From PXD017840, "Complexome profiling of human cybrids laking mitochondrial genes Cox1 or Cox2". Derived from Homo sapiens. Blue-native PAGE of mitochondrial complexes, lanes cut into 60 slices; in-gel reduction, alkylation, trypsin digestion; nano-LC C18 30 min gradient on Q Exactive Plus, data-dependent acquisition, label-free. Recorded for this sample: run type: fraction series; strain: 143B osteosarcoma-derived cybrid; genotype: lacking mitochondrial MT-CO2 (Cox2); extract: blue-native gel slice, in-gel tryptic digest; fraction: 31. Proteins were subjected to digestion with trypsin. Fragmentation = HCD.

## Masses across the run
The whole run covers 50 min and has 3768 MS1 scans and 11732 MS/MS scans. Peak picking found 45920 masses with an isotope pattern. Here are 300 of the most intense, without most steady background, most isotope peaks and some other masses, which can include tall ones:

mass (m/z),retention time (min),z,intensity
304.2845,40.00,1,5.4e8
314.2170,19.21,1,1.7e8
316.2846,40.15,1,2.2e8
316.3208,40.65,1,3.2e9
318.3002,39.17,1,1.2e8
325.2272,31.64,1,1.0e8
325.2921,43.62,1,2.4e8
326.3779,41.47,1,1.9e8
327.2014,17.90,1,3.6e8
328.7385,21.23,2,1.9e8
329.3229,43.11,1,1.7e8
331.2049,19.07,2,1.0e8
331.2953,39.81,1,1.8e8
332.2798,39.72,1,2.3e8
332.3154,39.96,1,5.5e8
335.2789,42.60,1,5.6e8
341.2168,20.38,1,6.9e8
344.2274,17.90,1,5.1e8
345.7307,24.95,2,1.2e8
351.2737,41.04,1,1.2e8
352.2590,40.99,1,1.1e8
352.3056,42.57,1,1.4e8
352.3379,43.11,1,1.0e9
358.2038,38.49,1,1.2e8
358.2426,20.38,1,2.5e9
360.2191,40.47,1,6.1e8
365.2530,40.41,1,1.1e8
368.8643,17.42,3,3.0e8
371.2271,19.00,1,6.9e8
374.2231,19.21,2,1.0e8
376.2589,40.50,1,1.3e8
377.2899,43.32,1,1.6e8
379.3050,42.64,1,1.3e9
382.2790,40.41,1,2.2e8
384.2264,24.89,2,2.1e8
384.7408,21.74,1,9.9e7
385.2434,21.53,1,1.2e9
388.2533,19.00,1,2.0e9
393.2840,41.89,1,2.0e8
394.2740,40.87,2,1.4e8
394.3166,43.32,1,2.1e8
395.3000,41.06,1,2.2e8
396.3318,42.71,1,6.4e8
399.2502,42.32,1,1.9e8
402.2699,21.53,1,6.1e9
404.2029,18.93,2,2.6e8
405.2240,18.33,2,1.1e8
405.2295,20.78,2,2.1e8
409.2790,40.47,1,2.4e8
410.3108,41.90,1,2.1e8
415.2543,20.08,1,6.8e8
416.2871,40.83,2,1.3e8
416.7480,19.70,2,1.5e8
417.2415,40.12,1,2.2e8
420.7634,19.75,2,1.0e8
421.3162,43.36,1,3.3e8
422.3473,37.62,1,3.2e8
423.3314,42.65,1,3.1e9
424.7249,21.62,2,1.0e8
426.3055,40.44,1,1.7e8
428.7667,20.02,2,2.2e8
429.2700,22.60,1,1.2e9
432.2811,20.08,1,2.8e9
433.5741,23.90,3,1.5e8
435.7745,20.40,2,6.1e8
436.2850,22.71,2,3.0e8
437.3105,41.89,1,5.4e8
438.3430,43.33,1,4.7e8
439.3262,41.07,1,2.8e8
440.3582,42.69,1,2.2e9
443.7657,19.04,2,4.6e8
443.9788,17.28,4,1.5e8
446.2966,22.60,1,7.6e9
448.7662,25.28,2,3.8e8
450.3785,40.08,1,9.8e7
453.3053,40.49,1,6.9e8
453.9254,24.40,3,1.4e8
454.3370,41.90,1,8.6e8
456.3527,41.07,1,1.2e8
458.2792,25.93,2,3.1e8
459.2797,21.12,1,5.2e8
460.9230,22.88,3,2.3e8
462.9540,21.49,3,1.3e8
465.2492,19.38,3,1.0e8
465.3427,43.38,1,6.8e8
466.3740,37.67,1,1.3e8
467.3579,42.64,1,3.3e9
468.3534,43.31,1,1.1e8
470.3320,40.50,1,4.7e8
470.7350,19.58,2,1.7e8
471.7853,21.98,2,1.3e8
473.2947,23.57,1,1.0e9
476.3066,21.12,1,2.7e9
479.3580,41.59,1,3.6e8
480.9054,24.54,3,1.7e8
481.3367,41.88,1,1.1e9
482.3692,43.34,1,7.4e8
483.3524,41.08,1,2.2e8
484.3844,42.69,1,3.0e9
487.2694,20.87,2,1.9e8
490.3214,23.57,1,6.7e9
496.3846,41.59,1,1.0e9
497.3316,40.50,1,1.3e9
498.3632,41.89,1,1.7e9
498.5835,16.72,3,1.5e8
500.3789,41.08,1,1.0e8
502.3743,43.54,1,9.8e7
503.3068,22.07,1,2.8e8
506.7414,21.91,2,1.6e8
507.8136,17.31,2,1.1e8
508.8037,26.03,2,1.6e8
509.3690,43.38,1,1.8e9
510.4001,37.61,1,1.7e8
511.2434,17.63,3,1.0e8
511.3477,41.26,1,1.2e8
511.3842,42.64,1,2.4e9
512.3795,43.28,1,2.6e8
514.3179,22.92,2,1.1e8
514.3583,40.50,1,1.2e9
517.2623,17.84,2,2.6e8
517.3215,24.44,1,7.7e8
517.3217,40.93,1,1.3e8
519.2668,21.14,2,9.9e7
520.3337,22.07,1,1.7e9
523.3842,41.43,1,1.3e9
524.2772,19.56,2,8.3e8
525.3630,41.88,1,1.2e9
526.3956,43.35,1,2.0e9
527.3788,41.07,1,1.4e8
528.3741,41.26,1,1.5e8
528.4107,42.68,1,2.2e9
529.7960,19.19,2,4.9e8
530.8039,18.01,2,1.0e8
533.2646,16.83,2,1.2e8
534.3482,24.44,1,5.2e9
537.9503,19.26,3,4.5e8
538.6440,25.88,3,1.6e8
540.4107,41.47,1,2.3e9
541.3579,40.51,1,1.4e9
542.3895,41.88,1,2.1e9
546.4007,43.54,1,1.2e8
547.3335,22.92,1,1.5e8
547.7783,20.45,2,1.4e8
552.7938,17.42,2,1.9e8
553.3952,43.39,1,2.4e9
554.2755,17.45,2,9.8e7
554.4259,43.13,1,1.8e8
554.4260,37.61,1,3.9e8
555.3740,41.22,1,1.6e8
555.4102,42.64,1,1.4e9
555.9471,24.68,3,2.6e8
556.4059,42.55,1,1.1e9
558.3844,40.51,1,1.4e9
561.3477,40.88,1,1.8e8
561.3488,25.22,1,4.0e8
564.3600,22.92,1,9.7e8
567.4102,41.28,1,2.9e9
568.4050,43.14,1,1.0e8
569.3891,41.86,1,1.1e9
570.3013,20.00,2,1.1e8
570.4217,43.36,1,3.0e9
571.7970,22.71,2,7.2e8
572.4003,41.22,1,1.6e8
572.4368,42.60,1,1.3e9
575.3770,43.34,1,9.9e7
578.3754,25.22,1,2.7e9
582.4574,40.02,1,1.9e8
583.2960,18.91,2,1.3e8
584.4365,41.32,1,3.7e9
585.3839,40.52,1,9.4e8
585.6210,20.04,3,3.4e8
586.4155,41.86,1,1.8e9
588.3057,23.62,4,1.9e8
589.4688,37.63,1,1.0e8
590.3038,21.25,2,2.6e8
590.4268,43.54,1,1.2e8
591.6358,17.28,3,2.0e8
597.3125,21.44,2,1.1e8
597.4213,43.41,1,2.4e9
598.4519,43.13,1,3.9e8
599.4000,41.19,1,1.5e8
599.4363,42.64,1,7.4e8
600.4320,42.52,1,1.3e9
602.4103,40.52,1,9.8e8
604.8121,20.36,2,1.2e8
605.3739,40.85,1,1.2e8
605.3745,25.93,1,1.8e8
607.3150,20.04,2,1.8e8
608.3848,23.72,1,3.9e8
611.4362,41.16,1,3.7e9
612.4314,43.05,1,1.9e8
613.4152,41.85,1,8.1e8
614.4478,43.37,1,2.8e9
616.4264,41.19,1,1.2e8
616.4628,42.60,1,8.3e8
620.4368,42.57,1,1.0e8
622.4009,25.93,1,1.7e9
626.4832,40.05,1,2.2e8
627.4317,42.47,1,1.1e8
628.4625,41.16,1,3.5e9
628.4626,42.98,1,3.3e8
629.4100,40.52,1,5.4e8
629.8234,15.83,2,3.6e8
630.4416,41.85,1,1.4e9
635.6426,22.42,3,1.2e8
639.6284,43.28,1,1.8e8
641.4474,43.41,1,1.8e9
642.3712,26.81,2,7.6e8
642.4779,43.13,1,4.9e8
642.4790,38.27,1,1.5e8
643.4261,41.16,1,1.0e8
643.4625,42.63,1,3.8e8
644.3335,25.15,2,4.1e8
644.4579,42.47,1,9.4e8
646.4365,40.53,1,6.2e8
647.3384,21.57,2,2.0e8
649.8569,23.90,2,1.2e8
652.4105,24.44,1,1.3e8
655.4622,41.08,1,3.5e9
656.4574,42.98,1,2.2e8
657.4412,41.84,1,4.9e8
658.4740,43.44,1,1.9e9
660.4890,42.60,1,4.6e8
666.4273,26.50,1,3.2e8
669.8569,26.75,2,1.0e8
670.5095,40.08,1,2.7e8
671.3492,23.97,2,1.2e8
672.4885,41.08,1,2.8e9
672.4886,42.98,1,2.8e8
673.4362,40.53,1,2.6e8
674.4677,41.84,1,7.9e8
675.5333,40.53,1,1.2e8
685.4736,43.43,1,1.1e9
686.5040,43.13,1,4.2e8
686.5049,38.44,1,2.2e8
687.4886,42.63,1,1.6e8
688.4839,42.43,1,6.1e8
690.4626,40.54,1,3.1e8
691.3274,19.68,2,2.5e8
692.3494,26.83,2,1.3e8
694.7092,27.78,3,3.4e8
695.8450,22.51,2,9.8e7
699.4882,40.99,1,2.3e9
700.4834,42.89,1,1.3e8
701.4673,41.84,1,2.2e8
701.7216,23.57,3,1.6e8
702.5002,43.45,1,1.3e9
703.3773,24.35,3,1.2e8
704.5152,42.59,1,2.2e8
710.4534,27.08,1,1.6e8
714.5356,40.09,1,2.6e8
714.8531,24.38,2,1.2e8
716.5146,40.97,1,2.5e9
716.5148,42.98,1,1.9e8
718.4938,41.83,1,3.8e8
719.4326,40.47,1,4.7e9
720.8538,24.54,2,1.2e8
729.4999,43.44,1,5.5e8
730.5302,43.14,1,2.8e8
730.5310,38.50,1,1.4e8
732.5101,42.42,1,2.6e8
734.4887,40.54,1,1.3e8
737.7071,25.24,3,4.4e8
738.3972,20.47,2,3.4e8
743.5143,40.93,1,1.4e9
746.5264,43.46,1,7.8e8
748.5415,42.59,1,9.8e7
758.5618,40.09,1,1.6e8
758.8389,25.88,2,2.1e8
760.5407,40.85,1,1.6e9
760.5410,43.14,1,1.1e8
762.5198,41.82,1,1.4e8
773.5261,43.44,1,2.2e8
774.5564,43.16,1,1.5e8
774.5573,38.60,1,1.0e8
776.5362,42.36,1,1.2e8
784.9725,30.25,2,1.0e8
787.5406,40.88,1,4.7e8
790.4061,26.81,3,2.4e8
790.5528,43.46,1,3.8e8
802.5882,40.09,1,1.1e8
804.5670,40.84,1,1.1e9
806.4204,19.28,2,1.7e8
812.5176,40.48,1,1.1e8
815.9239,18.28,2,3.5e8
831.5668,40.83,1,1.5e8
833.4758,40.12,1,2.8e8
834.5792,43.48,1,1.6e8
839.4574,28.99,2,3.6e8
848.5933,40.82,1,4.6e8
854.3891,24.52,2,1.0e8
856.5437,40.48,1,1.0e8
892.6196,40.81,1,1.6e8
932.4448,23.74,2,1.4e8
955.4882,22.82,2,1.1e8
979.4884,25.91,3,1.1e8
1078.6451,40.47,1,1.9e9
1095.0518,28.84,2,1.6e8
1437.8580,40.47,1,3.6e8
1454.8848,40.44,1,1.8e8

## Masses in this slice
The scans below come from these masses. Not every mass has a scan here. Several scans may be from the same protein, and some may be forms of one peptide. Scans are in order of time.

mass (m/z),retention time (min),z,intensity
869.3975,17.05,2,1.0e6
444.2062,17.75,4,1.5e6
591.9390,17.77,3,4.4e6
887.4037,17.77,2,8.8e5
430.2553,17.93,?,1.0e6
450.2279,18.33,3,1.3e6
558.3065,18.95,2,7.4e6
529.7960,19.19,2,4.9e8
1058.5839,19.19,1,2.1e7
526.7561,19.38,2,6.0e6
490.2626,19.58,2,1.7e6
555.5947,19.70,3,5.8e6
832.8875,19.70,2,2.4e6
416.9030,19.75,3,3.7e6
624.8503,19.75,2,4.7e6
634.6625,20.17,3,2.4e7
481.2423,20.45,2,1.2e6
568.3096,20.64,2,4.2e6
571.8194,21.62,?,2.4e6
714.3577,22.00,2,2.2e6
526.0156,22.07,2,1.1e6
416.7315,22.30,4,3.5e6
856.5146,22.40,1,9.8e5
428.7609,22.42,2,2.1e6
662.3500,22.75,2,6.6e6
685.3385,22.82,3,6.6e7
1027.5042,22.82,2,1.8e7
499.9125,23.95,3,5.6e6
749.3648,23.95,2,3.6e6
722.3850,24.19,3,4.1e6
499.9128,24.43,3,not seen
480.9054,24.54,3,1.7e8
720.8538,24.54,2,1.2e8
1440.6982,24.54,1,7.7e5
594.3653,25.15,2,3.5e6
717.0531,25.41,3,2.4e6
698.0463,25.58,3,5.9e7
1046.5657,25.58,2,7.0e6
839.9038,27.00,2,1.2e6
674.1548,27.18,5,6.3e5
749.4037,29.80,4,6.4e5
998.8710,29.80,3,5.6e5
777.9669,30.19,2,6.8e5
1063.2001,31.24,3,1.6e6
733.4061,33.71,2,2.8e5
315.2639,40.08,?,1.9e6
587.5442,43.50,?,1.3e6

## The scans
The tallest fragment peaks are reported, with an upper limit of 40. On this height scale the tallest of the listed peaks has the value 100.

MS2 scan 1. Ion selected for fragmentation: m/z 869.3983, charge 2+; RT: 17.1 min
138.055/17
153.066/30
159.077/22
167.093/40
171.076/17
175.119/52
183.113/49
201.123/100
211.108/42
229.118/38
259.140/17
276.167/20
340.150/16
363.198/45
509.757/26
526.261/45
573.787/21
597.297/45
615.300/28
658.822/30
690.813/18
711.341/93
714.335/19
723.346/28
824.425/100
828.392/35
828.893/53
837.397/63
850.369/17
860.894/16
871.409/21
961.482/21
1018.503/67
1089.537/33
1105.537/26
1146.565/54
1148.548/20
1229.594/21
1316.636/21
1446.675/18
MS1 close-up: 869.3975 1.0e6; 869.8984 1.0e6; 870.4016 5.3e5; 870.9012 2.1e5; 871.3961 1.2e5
Best hit: EVESM(ox)GAH(cam)LNAYSTR - fairly confident
Protein: Cytochrome b-c1 complex subunit 1, mitochondrial (UQCRC1, P31930)
Peak annotations:
y1	175.119
a2	201.123
b2-H2O	211.108
b2	229.118
y2-NH3	259.140
y2	276.167
b3-H2O	340.150
y3	363.198
y8^2	509.757
y4	526.261
y10^2	573.787
y5	597.297
y12-CH4SO^2	658.822
y12^2	690.813
y6	711.341
y7	824.425
precursor-CH4SO^2	837.397
b8-CH4SO	850.369
y8	1018.503
y9	1089.537
y10	1146.565
y11-CH4SO	1229.594
y12-CH4SO	1316.636

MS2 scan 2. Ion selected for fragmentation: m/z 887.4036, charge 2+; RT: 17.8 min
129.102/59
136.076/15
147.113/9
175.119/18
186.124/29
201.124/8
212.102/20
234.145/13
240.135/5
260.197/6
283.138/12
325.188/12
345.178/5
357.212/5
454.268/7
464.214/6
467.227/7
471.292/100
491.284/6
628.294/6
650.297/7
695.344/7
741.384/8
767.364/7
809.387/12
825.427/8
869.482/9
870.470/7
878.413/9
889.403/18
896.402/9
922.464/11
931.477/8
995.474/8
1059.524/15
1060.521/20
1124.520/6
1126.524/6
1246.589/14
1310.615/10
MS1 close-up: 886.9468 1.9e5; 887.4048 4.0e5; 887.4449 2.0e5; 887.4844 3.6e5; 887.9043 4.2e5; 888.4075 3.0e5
Best hit: YDGKWEVEEM(ox)KESK - confident
Protein: Calnexin (CANX, P27824)
Peak annotations:
y1-H2O	129.102
imm(Y)	136.076
y1	147.113
y2	234.145
y3-H2O	345.178
b4	464.214
y4	491.284
b5	650.297
y6	767.364
b7	878.413
y7	896.402
y8-CH4SO	931.477
y8	995.474
y9-CH4SO	1060.521
y9	1124.520
y10	1310.615

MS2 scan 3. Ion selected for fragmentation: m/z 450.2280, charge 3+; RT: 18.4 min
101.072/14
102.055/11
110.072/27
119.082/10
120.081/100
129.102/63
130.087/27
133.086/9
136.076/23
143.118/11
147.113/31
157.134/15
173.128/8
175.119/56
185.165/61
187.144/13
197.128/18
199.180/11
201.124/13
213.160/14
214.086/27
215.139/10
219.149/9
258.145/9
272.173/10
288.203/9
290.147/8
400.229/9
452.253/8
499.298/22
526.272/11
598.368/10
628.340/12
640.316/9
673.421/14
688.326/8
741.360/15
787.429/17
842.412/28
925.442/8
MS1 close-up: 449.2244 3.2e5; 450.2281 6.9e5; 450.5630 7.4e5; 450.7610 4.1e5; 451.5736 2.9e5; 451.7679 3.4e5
Best hit: IVFM(ox)TTNHVDR - confident
Protein: Mitochondrial chaperone BCS1 (BCS1L, Q9Y276)
Peak annotations:
imm(H)	110.072
imm(F)	120.081
y1	175.119
a2	185.165
b2	213.160
y2	290.147
y4	526.272
y5	640.316
y6	741.360
y7	842.412

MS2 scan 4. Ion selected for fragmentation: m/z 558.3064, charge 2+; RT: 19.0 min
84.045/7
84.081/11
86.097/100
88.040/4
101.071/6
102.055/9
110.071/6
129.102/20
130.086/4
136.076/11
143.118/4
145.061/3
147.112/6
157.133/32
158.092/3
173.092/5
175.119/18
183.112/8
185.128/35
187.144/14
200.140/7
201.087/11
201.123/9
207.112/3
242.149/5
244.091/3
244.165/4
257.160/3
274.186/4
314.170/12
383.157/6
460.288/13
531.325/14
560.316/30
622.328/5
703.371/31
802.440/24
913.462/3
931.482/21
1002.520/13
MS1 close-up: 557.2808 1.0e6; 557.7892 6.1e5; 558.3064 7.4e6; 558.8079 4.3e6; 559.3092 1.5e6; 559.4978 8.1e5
Best hit: IAEVD(cam)ASVVR - fairly confident
Protein: Cytochrome b-c1 complex subunit 1, mitochondrial (UQCRC1, P31930)
Peak annotations:
imm(E-H2O)	84.045
imm(L/I)	86.097
imm(E)	102.055
a2	157.133
y1-NH3	158.092
int(AE-CO)	173.092
y1	175.119
b2	185.128
int(AE)	201.087
int(D(cam)A)	244.091
y2-NH3	257.160
y2	274.186
b3	314.170
y4	460.288
y5	531.325
y6	703.371
y7	802.440
y8	931.482
y9	1002.520

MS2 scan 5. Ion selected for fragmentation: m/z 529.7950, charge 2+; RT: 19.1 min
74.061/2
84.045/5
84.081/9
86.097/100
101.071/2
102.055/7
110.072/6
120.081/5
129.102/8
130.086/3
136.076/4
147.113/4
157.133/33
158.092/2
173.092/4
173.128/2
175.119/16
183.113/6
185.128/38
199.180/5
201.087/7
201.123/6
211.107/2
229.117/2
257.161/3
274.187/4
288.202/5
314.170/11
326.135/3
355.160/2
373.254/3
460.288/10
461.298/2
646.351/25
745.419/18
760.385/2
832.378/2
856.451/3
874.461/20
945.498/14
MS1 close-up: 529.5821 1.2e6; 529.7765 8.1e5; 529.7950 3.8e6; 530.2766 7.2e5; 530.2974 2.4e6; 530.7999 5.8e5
Relative to scan 4, the neutral mass is about 57.02 Da lighter. The peaks in common include that scan's b2, b3, y1, y2 and y4. Shifted by that mass: scan 4's y6 to 646.351, y7 to 745.419, y8 to 874.461, y9 to 945.498.
Best hit: IAEVDASVVR - confident
Protein: Cytochrome b-c1 complex subunit 1, mitochondrial (UQCRC1, P31930)
Peak annotations:
imm(E-H2O)	84.045
imm(L/I)	86.097
imm(E)	102.055
a2	157.133
y1-NH3	158.092
int(AE-CO)	173.092
y1	175.119
b2	185.128
int(AE)	201.087
int(EV-CO)	201.123
int(EV-H2O)	211.107
int(EV)	229.117
y2-NH3	257.161
y2	274.187
b3	314.170
y3	373.254
y4	460.288
y6	646.351
y7	745.419
y8-H2O	856.451
y8	874.461
y9	945.498

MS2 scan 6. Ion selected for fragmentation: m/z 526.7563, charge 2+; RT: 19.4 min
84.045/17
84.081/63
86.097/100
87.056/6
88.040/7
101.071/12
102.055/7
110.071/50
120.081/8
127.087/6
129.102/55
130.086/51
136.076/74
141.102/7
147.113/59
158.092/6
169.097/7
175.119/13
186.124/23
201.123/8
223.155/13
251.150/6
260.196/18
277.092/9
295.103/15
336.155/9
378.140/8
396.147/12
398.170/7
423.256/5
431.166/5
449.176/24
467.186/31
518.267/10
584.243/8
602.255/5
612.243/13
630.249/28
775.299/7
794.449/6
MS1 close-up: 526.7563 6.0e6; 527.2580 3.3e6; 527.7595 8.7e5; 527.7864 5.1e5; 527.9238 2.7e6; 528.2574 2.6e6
Best hit: (fo)-EHTAYYIK - leaning
Protein: Cytochrome b-c1 complex subunit 1, mitochondrial (UQCRC1, P31930), if the peptide is right
Peak annotations:
imm(E-H2O)	84.045
imm(K-NH3)	84.081
imm(L/I)	86.097
imm(E)	102.055
imm(H)	110.071
y1-H2O	129.102
y1-NH3	130.086
imm(Y)	136.076
y1	147.113
y2	260.196
b2-H2O	277.092
b2	295.103
int(TAY)	336.155
b3-H2O	378.140
b3	396.147
int(AYY)	398.170
y3	423.256
b4-H2O	449.176
b4	467.186
a5	602.255
b5-H2O	612.243
b5	630.249
b6-H2O	775.299

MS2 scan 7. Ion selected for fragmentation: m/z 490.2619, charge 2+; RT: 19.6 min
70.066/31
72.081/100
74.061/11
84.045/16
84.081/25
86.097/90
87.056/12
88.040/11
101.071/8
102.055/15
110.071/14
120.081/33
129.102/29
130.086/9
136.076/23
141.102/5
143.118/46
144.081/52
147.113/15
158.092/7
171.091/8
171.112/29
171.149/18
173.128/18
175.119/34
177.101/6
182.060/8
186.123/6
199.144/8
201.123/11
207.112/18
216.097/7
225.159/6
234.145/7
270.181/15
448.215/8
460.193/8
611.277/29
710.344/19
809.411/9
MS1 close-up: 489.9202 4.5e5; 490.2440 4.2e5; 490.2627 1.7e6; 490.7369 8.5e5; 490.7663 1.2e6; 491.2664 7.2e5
Best hit: GIVVYTGDR - leaning
Protein: Sodium/potassium-transporting ATPase subunit alpha-1 (ATP1A1, P05023), if the peptide is right
Peak annotations:
imm(V)	72.081
imm(T)	74.061
imm(L/I)	86.097
imm(D)	88.040
imm(Y)	136.076
a2	143.118
y1-NH3	158.092
b2	171.112
int(VV-CO)	171.149
y1	175.119
int(VV)	199.144
y4-NH3^2	216.097
b3	270.181
y4	448.215
y5	611.277
y6	710.344
y7	809.411

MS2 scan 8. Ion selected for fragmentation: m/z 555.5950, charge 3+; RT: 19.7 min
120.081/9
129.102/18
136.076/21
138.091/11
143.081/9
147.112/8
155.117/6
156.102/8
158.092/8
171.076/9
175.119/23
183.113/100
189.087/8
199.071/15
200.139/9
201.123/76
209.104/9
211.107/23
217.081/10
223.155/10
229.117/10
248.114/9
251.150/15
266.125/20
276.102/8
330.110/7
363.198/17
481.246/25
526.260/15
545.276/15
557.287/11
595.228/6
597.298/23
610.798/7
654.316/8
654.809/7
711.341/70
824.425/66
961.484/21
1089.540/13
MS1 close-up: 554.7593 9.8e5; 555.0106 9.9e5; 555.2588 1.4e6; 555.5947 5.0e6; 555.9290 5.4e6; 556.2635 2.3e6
Relative to scan 1, the neutral mass is about 73.02 Da lighter. Recurring here: scan 1's b2, y1, y3, y4, y5, y6 and y7. Shifted by that mass, divided by the ion's charge: that scan's y12^2 to 654.316.
Best hit: EVESMGAHLNAYSTR - confident
Protein: Cytochrome b-c1 complex subunit 1, mitochondrial (UQCRC1, P31930)
Peak annotations:
imm(Y)	136.076
y1-NH3	158.092
int(ST-H2O)	171.076
y1	175.119
int(ST)	189.087
int(ES-H2O)	199.071
a2	201.123
int(AH)	209.104
b2-H2O	211.107
int(ES)	217.081
int(HL-CO)	223.155
b2	229.117
int(HL)	251.150
int(GAH)	266.125
int(SMG)	276.102
y3	363.198
y8^2	481.246
y4	526.260
y10^2	545.276
y5	597.298
y11^2	610.798
y12^2	654.316
y6	711.341
y7	824.425
y8	961.484
y10	1089.540

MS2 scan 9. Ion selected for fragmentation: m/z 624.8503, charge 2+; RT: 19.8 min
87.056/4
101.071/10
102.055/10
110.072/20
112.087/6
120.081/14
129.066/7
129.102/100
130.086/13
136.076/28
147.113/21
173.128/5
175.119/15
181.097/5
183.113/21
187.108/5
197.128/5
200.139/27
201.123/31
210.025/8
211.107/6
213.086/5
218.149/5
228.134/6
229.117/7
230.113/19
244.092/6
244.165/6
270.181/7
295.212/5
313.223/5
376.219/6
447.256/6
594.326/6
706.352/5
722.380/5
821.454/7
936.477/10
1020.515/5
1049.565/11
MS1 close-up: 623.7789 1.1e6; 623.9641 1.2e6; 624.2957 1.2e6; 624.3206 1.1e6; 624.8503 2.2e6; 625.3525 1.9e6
Best hit: AKLDVQFAGTAK - confident
Protein: Filamin-C (FLNC, Q14315)
Peak annotations:
imm(Q)	101.071
imm(F)	120.081
y1-H2O	129.102
y1-NH3	130.086
y1	147.113
b2-NH3	183.113
b2	200.139
y2-NH3	201.123
y2	218.149
int(AGT)	230.113
b3-H2O	295.212
b3	313.223
y4	376.219
y5	447.256
y6	594.326
y7	722.380
y8	821.454
y9	936.477
y10	1049.565

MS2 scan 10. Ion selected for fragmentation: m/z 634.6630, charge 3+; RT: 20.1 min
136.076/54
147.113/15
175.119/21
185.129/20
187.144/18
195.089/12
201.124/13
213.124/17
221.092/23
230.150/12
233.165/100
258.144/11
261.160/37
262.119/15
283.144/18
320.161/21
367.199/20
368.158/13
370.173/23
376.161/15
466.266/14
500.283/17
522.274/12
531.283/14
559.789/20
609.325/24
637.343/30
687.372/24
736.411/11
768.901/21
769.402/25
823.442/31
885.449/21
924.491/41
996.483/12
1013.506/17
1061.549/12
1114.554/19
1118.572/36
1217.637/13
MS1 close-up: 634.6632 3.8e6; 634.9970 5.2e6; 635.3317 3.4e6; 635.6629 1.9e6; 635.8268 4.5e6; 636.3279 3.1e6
Best hit: none found

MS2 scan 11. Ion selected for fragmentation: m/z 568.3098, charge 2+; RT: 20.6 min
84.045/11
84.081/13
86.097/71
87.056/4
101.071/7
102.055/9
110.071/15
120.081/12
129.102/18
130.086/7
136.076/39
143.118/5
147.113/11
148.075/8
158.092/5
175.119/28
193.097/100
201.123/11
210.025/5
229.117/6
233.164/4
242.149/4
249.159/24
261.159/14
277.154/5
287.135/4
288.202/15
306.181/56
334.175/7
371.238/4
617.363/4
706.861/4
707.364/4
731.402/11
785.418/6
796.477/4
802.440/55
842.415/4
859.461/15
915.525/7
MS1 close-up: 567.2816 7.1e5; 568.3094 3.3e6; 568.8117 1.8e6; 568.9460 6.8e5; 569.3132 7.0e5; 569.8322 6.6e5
Best hit: not identified

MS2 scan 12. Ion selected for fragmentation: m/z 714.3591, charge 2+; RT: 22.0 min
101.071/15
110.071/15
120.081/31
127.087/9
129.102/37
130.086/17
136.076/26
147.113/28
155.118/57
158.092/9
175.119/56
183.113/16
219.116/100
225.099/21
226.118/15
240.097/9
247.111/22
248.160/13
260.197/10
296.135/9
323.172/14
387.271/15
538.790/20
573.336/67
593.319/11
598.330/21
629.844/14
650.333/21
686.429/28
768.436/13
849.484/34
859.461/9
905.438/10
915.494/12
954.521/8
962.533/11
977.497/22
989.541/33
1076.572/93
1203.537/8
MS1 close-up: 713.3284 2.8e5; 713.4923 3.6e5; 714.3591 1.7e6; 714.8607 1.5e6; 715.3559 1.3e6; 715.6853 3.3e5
Best hit: unassigned

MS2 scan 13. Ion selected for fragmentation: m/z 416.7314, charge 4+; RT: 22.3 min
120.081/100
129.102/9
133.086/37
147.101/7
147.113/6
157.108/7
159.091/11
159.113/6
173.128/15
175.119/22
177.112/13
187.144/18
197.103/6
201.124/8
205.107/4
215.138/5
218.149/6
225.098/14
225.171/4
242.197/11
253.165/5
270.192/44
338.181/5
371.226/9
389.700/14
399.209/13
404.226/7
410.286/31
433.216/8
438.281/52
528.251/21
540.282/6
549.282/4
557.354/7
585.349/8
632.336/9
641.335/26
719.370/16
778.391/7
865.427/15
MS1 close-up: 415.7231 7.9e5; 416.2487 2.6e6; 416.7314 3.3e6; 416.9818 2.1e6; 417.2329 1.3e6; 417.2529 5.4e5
Best hit: RLPAFTLSHLESHR - confident
Protein: BOS complex subunit NCLN (NCLN, Q969V3)
Peak annotations:
imm(F)	120.081
y1-H2O	157.108
int(LS-CO)	173.128
y1	175.119
int(TL-CO)	187.144
int(SH-CO)	197.103
int(LS)	201.124
int(TL)	215.138
int(SH)	225.098
a2	242.197
b2-NH3	253.165
b2	270.192
int(LSH)	338.181
y6^2	389.700
y3	399.209
a4	410.286
y7^2	433.216
b4	438.281
y4	528.251
y9^2	540.282
a5	557.354
b5	585.349
y5	641.335
y6	778.391
y7	865.427

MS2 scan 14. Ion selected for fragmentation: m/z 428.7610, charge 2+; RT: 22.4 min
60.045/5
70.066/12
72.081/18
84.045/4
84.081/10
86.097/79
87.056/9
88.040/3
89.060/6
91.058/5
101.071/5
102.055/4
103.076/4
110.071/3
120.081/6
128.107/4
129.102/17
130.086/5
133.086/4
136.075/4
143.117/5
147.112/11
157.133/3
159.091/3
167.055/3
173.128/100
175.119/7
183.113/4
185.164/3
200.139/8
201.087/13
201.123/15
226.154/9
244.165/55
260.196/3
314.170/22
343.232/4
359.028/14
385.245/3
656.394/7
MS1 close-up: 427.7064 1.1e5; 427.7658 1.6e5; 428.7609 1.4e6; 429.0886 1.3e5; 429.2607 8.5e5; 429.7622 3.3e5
Best hit: SIAELVPK - confident
Protein: V-type proton ATPase subunit d 1 (ATP6V0D1, P61421)
Peak annotations:
a1	60.045
imm(P)	70.066
imm(V)	72.081
imm(E-H2O)	84.045
imm(K-NH3)	84.081
imm(L/I)	86.097
imm(E)	102.055
y1-H2O	129.102
y1-NH3	130.086
y1	147.112
a2	173.128
b2-H2O	183.113
int(AE)	201.087
b2	201.123
y2-H2O	226.154
y2	244.165
int(IAE)	314.170
y3	343.232
y7^2	385.245
y6	656.394

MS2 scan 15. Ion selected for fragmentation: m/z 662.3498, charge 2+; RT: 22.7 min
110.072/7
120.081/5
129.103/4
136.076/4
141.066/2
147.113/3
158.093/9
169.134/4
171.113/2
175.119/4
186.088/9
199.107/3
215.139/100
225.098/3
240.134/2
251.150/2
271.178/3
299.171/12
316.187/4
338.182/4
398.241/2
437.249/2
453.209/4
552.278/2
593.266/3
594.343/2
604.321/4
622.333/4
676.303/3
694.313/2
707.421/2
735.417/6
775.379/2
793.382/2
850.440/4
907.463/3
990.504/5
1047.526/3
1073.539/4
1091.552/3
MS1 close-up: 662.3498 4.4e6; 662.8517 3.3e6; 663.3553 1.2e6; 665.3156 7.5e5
Best hit: NALVSHLDGTTPV - confident
Protein: Cytochrome b-c1 complex subunit 1, mitochondrial (UQCRC1, P31930)
Peak annotations:
imm(H)	110.072
a2	158.093
int(TP-CO)	171.113
b2	186.088
int(TP)	199.107
y2	215.139
int(SH)	225.098
int(HL)	251.150
a3	271.178
b3	299.171
y3	316.187
int(SHL)	338.182
b4	398.241
int(LVSH)	437.249
int(SHLD)	453.209
b6-H2O	604.321
b6	622.333
a7	707.421
b7	735.417
b8	850.440
b9	907.463
b10-H2O	990.504
b11-H2O	1091.552

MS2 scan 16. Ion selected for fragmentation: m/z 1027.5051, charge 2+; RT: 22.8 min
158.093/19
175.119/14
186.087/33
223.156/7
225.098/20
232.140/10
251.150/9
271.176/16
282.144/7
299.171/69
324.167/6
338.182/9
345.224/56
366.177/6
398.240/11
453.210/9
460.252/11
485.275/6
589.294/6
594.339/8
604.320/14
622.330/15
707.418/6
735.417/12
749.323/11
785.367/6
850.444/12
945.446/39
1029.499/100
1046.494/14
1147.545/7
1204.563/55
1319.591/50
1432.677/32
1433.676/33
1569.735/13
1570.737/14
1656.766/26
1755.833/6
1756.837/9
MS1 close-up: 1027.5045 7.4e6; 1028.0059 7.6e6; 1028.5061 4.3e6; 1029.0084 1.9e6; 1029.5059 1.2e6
Relative to scan 15, the neutral mass is about 730.31 Da heavier. Recurring here: scan 15's b2, b3, b4, b6, b7 and b8. Shifted by that mass: scan 15's y2 to 945.446 (y8 here), y3 to 1046.494 (y9 here).
Best hit: NALVSHLDGTTPVC(cam)EDIGR - confident
Protein: Cytochrome b-c1 complex subunit 1, mitochondrial (UQCRC1, P31930)
Peak annotations:
a2	158.093
y1	175.119
b2	186.087
int(HL-CO)	223.156
int(SH)	225.098
y2	232.140
int(HL)	251.150
a3	271.176
b3-NH3	282.144
b3	299.171
int(VSH)	324.167
int(SHL)	338.182
y3	345.224
int(HLD)	366.177
b4	398.240
int(SHLD)	453.210
y4	460.252
b5	485.275
y5	589.294
a6	594.339
b6-H2O	604.320
b6	622.330
a7	707.418
b7	735.417
y6	749.323
y14^2	785.367
b8	850.444
y8	945.446
y9	1046.494
y10	1147.545
y11	1204.563
y12	1319.591
y13	1432.677
y13 13C	1433.676
y14	1569.735
y14 13C	1570.737
y15	1656.766
y16	1755.833
y16 13C	1756.837

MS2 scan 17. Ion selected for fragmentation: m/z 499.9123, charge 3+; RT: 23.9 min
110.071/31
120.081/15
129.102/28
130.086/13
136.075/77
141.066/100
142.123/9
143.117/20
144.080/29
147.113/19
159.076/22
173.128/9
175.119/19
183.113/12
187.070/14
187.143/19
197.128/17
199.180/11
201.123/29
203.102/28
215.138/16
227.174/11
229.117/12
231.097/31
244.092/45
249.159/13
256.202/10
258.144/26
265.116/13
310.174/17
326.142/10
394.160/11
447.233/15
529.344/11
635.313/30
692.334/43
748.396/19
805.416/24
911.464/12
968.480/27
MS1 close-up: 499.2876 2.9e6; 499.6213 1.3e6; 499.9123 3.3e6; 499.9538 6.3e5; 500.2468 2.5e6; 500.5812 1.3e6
Best hit: (cam)-ADLTEYLSTHYK - doubtful / AD(cam)LTEYLSTHYK - doubtful / ADLTE(cam)YLSTHYK - doubtful
Protein: Cytochrome b-c1 complex subunit 1, mitochondrial (UQCRC1, P31930), if the peptide is right
Peak annotations for the first candidate:
imm(H)	110.071
y1-H2O	129.102
y1-NH3	130.086
imm(Y)	136.075
y1	147.113
b2	244.092
y2	310.174
int(TEY)	394.160
y3	447.233
y5	635.313
y6	748.396
y7	911.464

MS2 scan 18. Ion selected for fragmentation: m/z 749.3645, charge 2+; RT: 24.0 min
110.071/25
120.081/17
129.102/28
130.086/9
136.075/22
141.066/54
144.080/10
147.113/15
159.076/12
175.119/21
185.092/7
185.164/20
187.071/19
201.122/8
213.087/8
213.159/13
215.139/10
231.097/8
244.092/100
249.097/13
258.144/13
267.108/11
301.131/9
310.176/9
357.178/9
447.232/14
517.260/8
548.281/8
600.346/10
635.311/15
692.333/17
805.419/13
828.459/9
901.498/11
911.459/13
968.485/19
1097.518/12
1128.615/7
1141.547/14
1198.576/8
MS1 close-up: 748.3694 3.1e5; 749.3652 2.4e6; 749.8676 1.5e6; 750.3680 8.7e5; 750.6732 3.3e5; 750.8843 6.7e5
Best hit: (cam)-ADLTEYLSTHYK - doubtful / AD(cam)LTEYLSTHYK - doubtful
Protein: Cytochrome b-c1 complex subunit 1, mitochondrial (UQCRC1, P31930), if the peptide is right
Peak annotations for the first candidate:
imm(H)	110.071
y1-H2O	129.102
y1-NH3	130.086
imm(Y)	136.075
y1	147.113
b2	244.092
y2	310.176
b3	357.178
y3	447.232
y4	548.281
y5	635.311
y7	911.459
y9	1141.547

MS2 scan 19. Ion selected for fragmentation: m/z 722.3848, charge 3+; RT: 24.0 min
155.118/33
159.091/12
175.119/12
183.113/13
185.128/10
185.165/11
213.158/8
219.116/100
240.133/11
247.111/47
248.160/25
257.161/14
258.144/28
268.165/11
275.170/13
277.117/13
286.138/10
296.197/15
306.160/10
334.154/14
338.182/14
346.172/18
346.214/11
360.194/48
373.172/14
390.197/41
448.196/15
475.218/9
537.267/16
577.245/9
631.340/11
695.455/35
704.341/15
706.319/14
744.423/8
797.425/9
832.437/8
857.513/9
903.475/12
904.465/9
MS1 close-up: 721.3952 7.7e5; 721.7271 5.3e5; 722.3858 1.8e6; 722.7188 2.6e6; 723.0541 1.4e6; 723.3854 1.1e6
Best hit: M(ox)VLAAAGGVEHQQLLD(cam)LAQK - tentative
Protein: Cytochrome b-c1 complex subunit 1, mitochondrial (UQCRC1, P31930), if the peptide is right
Peak annotations:
b2-CH4SO	183.113
int(LA)	185.128
int(VL-CO)	185.165
int(VL)	213.158
a2	219.116
b2	247.111
y2-H2O	257.161
y2-NH3	258.144
y2	275.170
int(LD(cam))	286.138
b3-CH4SO	296.197
b3	360.194
y5	631.340
y6	744.423
y15^2	832.437
y7	857.513
y17^2	903.475

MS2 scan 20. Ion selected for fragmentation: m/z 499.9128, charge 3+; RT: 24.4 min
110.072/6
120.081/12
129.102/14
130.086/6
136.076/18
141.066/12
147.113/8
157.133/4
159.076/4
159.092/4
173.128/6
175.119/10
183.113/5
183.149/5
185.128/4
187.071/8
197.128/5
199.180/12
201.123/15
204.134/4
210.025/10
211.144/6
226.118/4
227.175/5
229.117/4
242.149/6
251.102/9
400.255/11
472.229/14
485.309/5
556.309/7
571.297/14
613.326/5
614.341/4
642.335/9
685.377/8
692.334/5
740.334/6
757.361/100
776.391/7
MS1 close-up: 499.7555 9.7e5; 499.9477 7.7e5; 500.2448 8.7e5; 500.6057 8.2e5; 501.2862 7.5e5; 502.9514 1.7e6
Best hit: ADLTEYLSTH(cam)YK - doubtful
Protein: Cytochrome b-c1 complex subunit 1, mitochondrial (UQCRC1, P31930), if the peptide is right
Peak annotations:
imm(H)	110.072
y1-H2O	129.102
y1-NH3	130.086
imm(Y)	136.076
y1	147.113
a2	159.076
b2	187.071
y5	692.334

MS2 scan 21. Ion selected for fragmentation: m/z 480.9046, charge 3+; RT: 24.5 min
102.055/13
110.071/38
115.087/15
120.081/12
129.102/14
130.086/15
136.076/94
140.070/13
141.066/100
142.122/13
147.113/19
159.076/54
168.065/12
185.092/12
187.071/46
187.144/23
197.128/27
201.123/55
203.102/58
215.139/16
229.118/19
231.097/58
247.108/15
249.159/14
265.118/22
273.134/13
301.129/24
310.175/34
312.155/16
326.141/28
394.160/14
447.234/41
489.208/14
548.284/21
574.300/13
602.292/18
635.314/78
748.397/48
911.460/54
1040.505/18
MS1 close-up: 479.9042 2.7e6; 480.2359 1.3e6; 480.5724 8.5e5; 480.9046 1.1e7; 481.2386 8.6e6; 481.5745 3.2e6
Best hit: ADLTEYLSTHYK - confident
Protein: Cytochrome b-c1 complex subunit 1, mitochondrial (UQCRC1, P31930)
Peak annotations:
imm(E)	102.055
imm(H)	110.071
y1-H2O	129.102
y1-NH3	130.086
imm(Y)	136.076
y1	147.113
a2	159.076
b2	187.071
int(LT-CO)	187.144
int(LT-H2O)	197.128
int(LS)	201.123
int(TE-CO)	203.102
int(LT)	215.139
int(DL)	229.118
int(TE)	231.097
int(HY-CO)	273.134
int(HY)	301.129
y2	310.175
int(TEY)	394.160
y3	447.234
int(STHY)	489.208
y4	548.284
y5	635.314
y6	748.397
y7	911.460
y8	1040.505

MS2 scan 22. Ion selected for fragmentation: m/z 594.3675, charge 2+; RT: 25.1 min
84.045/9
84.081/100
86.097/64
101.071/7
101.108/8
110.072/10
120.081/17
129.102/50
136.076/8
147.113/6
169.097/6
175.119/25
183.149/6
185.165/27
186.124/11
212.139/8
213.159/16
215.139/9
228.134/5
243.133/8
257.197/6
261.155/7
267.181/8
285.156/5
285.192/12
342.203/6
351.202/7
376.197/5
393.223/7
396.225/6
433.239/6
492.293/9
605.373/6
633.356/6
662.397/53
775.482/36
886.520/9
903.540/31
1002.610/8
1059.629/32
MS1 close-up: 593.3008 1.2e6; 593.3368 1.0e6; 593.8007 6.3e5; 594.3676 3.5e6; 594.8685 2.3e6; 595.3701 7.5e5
Best hit: KGVQLGLVAFR - confident
Protein: Mitochondrial chaperone BCS1 (BCS1L, Q9Y276)
Peak annotations:
imm(Q-NH3)	84.045
imm(K-NH3)	84.081
imm(L/I)	86.097
imm(Q)	101.071
a1	101.108
imm(F)	120.081
b2-NH3	169.097
y1	175.119
int(LV-CO)	185.165
b2	186.124
int(LV)	213.159
int(VQ)	228.134
a3	257.197
b3-H2O	267.181
int(GVQ)	285.156
b3	285.192
y3-NH3	376.197
y3	393.223
b4-NH3	396.225
y4	492.293
y5	605.373
y6	662.397
y7	775.482
y8-NH3	886.520
y8	903.540
y9	1002.610
y10	1059.629

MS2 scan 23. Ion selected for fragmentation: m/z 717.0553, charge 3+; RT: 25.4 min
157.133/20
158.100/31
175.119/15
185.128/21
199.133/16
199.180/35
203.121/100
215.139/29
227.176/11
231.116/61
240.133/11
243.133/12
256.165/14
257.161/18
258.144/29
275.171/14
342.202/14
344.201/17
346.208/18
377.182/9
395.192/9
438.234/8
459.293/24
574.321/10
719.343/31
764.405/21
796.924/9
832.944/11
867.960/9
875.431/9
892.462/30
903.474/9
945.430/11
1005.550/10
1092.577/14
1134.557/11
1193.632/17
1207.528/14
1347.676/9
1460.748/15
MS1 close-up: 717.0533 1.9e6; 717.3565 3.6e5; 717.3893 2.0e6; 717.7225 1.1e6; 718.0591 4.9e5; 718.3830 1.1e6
Best hit: MVLAAAGGVEH(cam)QQLLDLAQK - doubtful / MVLAAAGGVE(cam)HQQLLDLAQK - doubtful
Protein: Cytochrome b-c1 complex subunit 1, mitochondrial (UQCRC1, P31930), if the peptide is right
Peak annotations for the first candidate:
a2	203.121
b2	231.116
int(LAA)	256.165
y2-H2O	257.161
y2-NH3	258.144
y2	275.171
int(LLD)	342.202
b3	344.201
y3	346.208
y4	459.293
y5	574.321
y14^2	796.924
y16^2	867.960
y17^2	903.474

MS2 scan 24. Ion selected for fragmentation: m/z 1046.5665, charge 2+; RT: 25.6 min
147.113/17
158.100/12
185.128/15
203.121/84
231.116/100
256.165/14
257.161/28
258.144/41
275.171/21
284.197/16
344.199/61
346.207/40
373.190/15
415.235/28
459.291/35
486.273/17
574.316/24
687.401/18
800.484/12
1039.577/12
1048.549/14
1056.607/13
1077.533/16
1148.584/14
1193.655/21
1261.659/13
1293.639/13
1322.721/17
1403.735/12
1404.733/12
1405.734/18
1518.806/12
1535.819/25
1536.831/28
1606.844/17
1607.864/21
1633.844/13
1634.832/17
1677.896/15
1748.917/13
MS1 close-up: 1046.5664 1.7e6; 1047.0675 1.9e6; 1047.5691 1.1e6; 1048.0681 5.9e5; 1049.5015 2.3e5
Best hit: MVLAAAGGVEHQQLLDLAQK - confident
Protein: Cytochrome b-c1 complex subunit 1, mitochondrial (UQCRC1, P31930)
Peak annotations:
y1	147.113
int(LA)	185.128
a2	203.121
b2	231.116
int(LAA)	256.165
y2-H2O	257.161
y2-NH3	258.144
y2	275.171
int(VLA)	284.197
b3	344.199
y3	346.207
b4	415.235
y4	459.291
b5	486.273
y5	574.316
y6	687.401
y7	800.484
y9-NH3	1039.577
y9	1056.607
y10	1193.655
y11	1322.721
y12-NH3	1404.733
b14	1405.734
b15	1518.806
y14	1535.819
y14 13C	1536.831
y15	1606.844
b16	1633.844
y16	1677.896
y17	1748.917

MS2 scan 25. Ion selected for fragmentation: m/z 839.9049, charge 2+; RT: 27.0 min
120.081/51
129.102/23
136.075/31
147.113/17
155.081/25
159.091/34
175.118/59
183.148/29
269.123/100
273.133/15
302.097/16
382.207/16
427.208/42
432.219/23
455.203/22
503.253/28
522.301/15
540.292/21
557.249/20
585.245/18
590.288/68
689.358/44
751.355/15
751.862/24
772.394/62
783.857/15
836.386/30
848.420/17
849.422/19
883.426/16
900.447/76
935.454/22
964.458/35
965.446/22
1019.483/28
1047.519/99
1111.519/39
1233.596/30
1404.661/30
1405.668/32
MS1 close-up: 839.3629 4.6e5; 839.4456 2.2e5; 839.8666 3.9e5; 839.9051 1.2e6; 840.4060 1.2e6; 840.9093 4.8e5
Best hit: IPGNWFQM(ox)VSAQER - confident
Protein: Filamin-C (FLNC, Q14315)
Peak annotations:
imm(F)	120.081
imm(W)	159.091
y1	175.118
a2	183.148
int(PGN)	269.123
b4	382.207
y3	432.219
int(PGNW)	455.203
y4	503.253
y5	590.288
y6	689.358
y7-CH4SO	772.394
y7	836.386
y8-CH4SO	900.447
y8	964.458
y9-CH4SO	1047.519
y9	1111.519
y10-CH4SO	1233.596
y12-CH4SO	1404.661
y12-CH4SO 13C	1405.668

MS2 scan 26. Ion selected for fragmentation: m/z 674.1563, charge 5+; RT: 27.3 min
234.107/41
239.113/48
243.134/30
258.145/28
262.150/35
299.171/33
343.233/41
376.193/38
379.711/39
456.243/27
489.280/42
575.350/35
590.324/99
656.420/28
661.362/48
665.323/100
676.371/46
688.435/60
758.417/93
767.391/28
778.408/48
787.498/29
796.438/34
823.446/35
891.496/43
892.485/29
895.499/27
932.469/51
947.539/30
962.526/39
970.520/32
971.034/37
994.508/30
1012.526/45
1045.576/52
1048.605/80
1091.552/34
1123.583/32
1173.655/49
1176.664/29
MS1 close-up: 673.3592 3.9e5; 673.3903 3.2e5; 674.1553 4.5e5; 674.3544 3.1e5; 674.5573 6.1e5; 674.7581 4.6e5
Best hit: no peptide assigned

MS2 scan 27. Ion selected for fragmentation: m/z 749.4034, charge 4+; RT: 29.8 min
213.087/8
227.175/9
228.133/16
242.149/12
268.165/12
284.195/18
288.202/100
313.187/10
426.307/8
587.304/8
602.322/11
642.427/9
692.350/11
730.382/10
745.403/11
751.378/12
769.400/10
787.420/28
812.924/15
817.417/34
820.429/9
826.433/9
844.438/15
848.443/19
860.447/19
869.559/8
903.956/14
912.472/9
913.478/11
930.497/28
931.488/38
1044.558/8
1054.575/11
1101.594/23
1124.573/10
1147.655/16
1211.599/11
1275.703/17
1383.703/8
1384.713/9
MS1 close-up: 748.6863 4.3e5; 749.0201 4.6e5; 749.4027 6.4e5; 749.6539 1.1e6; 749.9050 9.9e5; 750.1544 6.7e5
Best hit: LSKEETVLATVQALQTASH(cam)LSQQADLR - leaning
Protein: Dolichyl-diphosphooligosaccharide--protein glycosyltransferase subunit 2 (RPN2, P04844), if the peptide is right
Peak annotations:
int(VQ)	228.133
int(LQ)	242.149
int(VLA)	284.195
y2	288.202
int(QAL)	313.187
b5	587.304
y5	602.322
y12^2	692.350
y6	730.382
b7-H2O	769.400
b7	787.420
y14^2	812.924
y7	817.417
y15^2	848.443
y16-NH3^2	903.956
y16^2	912.472
y8-NH3	913.478
y8	930.497
b10-H2O	1054.575
y9	1124.573
y10	1211.599
y12	1383.703
y12 13C	1384.713

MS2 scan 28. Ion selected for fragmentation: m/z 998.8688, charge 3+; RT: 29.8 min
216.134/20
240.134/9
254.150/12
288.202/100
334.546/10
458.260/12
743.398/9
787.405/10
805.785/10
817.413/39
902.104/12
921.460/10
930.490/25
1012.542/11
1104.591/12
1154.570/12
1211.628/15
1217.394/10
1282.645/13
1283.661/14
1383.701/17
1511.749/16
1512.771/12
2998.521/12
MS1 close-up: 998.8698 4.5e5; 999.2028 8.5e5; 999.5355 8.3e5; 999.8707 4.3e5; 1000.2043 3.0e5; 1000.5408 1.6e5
Best hit: LSKEETVLATVQALQTASH(cam)LSQQADLR - tentative
Protein: Dolichyl-diphosphooligosaccharide--protein glycosyltransferase subunit 2 (RPN2, P04844), if the peptide is right
Peak annotations:
int(SK)	216.134
y2	288.202
b4	458.260
b7	787.405
y7	817.413
y8	930.490
y18^2	1012.542
y20^2	1104.591
y10	1211.628
y11	1282.645
y12	1383.701
y13	1511.749

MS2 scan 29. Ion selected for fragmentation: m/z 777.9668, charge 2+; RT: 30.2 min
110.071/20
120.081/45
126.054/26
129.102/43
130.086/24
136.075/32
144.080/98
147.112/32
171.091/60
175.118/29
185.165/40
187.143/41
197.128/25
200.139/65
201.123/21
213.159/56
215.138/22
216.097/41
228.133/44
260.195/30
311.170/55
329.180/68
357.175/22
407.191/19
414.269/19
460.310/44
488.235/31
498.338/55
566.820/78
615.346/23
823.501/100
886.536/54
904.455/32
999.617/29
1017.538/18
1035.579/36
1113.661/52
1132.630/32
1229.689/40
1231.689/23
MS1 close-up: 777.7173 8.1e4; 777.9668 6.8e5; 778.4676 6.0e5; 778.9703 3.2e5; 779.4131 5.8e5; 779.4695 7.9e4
Best hit: ITNININQALSILK - confident
Protein: Kinetochore-associated protein 1 (KNTC1, P50748)
Peak annotations:
y1-H2O	129.102
y1-NH3	130.086
y1	147.112
a2	187.143
b2-H2O	197.128
b2	215.138
y2	260.195
b3-H2O	311.170
b3	329.180
y4	460.310
y8	886.536
y9	999.617
y10	1113.661

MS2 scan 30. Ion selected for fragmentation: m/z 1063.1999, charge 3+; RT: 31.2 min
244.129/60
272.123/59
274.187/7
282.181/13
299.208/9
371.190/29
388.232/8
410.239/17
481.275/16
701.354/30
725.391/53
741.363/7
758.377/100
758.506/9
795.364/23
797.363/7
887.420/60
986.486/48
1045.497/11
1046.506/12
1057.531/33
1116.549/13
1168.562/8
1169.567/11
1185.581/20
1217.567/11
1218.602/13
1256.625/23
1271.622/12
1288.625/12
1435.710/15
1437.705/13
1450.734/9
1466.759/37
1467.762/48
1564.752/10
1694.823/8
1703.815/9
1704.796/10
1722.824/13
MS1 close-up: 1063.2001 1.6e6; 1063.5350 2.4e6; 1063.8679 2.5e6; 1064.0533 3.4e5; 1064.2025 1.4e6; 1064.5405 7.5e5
Best hit: D(cam)VVFNYLHATAFQGTPLAQAVEGPSENVR - tentative / (cam)-DVVFNYLHATAFQGTPLAQAVEGPSENVR - doubtful
Protein: Cytochrome b-c1 complex subunit 1, mitochondrial (UQCRC1, P31930), if the peptide is right
Peak annotations for the first candidate:
a2	244.129
b2	272.123
y2	274.187
int(PLA)	282.181
b3	371.190
y3	388.232
int(PLAQ)	410.239
int(PLAQA)	481.275
y6	701.354
y7	758.377
b6	795.364
y8	887.420
y9	986.486
b8	1045.497
b8 13C	1046.506
y10	1057.531
b9	1116.549
y11-NH3	1168.562
y11-NH3 13C	1169.567
y11	1185.581
y12	1256.625
b11	1288.625
b12	1435.710
y14	1466.759
y14 13C	1467.762
b15-H2O	1703.815
b15-NH3	1704.796

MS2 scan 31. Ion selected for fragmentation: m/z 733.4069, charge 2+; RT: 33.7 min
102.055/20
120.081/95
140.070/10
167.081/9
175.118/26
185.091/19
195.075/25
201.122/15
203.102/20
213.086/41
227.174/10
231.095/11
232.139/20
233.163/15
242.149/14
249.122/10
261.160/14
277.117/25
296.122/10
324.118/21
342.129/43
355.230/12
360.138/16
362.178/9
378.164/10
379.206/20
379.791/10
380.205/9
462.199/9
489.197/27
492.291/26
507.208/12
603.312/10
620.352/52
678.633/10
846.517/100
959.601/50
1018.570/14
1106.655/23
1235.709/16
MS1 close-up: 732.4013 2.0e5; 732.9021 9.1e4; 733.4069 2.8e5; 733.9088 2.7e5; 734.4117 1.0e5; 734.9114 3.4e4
Best hit: ETEFLLIQIFGR - confident
Protein: Evolutionarily conserved signaling intermediate in Toll pathway, mitochondrial (ECSIT, Q9BQ95)
Peak annotations:
a1	102.055
imm(F)	120.081
y1	175.118
a2	203.102
b2-H2O	213.086
int(LL)	227.174
b2	231.095
y2	232.139
int(FL-CO)	233.163
int(IQ)	242.149
int(EF-CO)	249.122
int(FL)	261.160
int(EF)	277.117
b3-H2O	342.129
int(LIQ)	355.230
b3	360.138
y3-NH3	362.178
int(TEF)	378.164
y3	379.206
b4-H2O	489.197
y4	492.291
b4	507.208
y5	620.352
y7	846.517
y8	959.601
y9	1106.655
y10	1235.709

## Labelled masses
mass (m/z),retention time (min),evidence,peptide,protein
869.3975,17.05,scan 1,EVESM(ox)GAH(cam)LNAYSTR,UQCRC1
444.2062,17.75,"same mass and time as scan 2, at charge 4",YDGKWEVEEM(ox)KESK,CANX
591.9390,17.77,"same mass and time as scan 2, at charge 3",YDGKWEVEEM(ox)KESK,CANX
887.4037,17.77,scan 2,YDGKWEVEEM(ox)KESK,CANX
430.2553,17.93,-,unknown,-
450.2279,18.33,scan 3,IVFM(ox)TTNHVDR,BCS1L
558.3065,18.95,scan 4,IAEVD(cam)ASVVR,UQCRC1
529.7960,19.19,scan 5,IAEVDASVVR,UQCRC1
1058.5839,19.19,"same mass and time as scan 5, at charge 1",IAEVDASVVR,UQCRC1
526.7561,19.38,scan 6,(fo)-EHTAYYIK (uncertain),"UQCRC1, if the peptide is right"
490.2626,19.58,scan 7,GIVVYTGDR (uncertain),"ATP1A1, if the peptide is right"
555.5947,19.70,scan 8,EVESMGAHLNAYSTR,UQCRC1
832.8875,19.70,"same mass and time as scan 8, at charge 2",EVESMGAHLNAYSTR,UQCRC1
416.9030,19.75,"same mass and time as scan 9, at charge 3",AKLDVQFAGTAK,FLNC
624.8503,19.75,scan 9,AKLDVQFAGTAK,FLNC
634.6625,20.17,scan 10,unknown,-
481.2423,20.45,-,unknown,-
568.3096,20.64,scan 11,unknown,-
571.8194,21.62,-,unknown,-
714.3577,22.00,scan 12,unknown,-
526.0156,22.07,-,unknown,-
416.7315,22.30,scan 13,RLPAFTLSHLESHR,NCLN
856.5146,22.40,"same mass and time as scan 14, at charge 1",SIAELVPK,ATP6V0D1
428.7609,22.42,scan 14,SIAELVPK,ATP6V0D1
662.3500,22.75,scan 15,NALVSHLDGTTPV,UQCRC1
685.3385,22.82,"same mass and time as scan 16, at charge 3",NALVSHLDGTTPVC(cam)EDIGR,UQCRC1
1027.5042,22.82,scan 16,NALVSHLDGTTPVC(cam)EDIGR,UQCRC1
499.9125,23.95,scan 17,(cam)-ADLTEYLSTHYK (only a guess),"UQCRC1, if the peptide is right"
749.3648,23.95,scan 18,(cam)-ADLTEYLSTHYK (only a guess),"UQCRC1, if the peptide is right"
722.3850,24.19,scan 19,M(ox)VLAAAGGVEHQQLLD(cam)LAQK (only a guess),"UQCRC1, if the peptide is right"
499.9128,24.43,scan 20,ADLTEYLSTH(cam)YK (only a guess),"UQCRC1, if the peptide is right"
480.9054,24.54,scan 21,ADLTEYLSTHYK,UQCRC1
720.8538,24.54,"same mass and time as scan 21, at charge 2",ADLTEYLSTHYK,UQCRC1
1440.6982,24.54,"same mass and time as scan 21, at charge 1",ADLTEYLSTHYK,UQCRC1
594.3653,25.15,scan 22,KGVQLGLVAFR,BCS1L
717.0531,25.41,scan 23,MVLAAAGGVEH(cam)QQLLDLAQK (only a guess),"UQCRC1, if the peptide is right"
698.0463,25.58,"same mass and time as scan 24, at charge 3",MVLAAAGGVEHQQLLDLAQK,UQCRC1
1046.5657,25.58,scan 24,MVLAAAGGVEHQQLLDLAQK,UQCRC1
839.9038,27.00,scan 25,IPGNWFQM(ox)VSAQER,FLNC
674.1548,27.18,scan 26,unknown,-
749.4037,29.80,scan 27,LSKEETVLATVQALQTASH(cam)LSQQADLR (uncertain),"RPN2, if the peptide is right"
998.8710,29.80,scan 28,LSKEETVLATVQALQTASH(cam)LSQQADLR (only a guess),"RPN2, if the peptide is right"
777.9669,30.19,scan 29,ITNININQALSILK,KNTC1
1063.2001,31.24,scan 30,D(cam)VVFNYLHATAFQGTPLAQAVEGPSENVR (only a guess),"UQCRC1, if the peptide is right"
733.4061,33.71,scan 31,ETEFLLIQIFGR,ECSIT
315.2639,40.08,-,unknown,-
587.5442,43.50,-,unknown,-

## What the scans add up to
- Scans 1, 4, 5, 8, 15, 16, 21 and 24: 6 peptides of Cytochrome b-c1 complex subunit 1, mitochondrial (UQCRC1, P31930). These scans cover residues 112-126, 214-225, 229-248, 397-415 and 433-442 of its 480 residues. Scans 6, 17, 18, 19, 20, 23 and 30 may belong here too.
- Scans 3 and 22: 2 peptides of Mitochondrial chaperone BCS1 (BCS1L, Q9Y276). These scans cover residues 34-44 and 326-336 of its 419 residues.
- Scans 9 and 25: 2 peptides of Filamin-C (FLNC, Q14315). These scans cover residues 900-911 and 2160-2173 of its 2725 residues.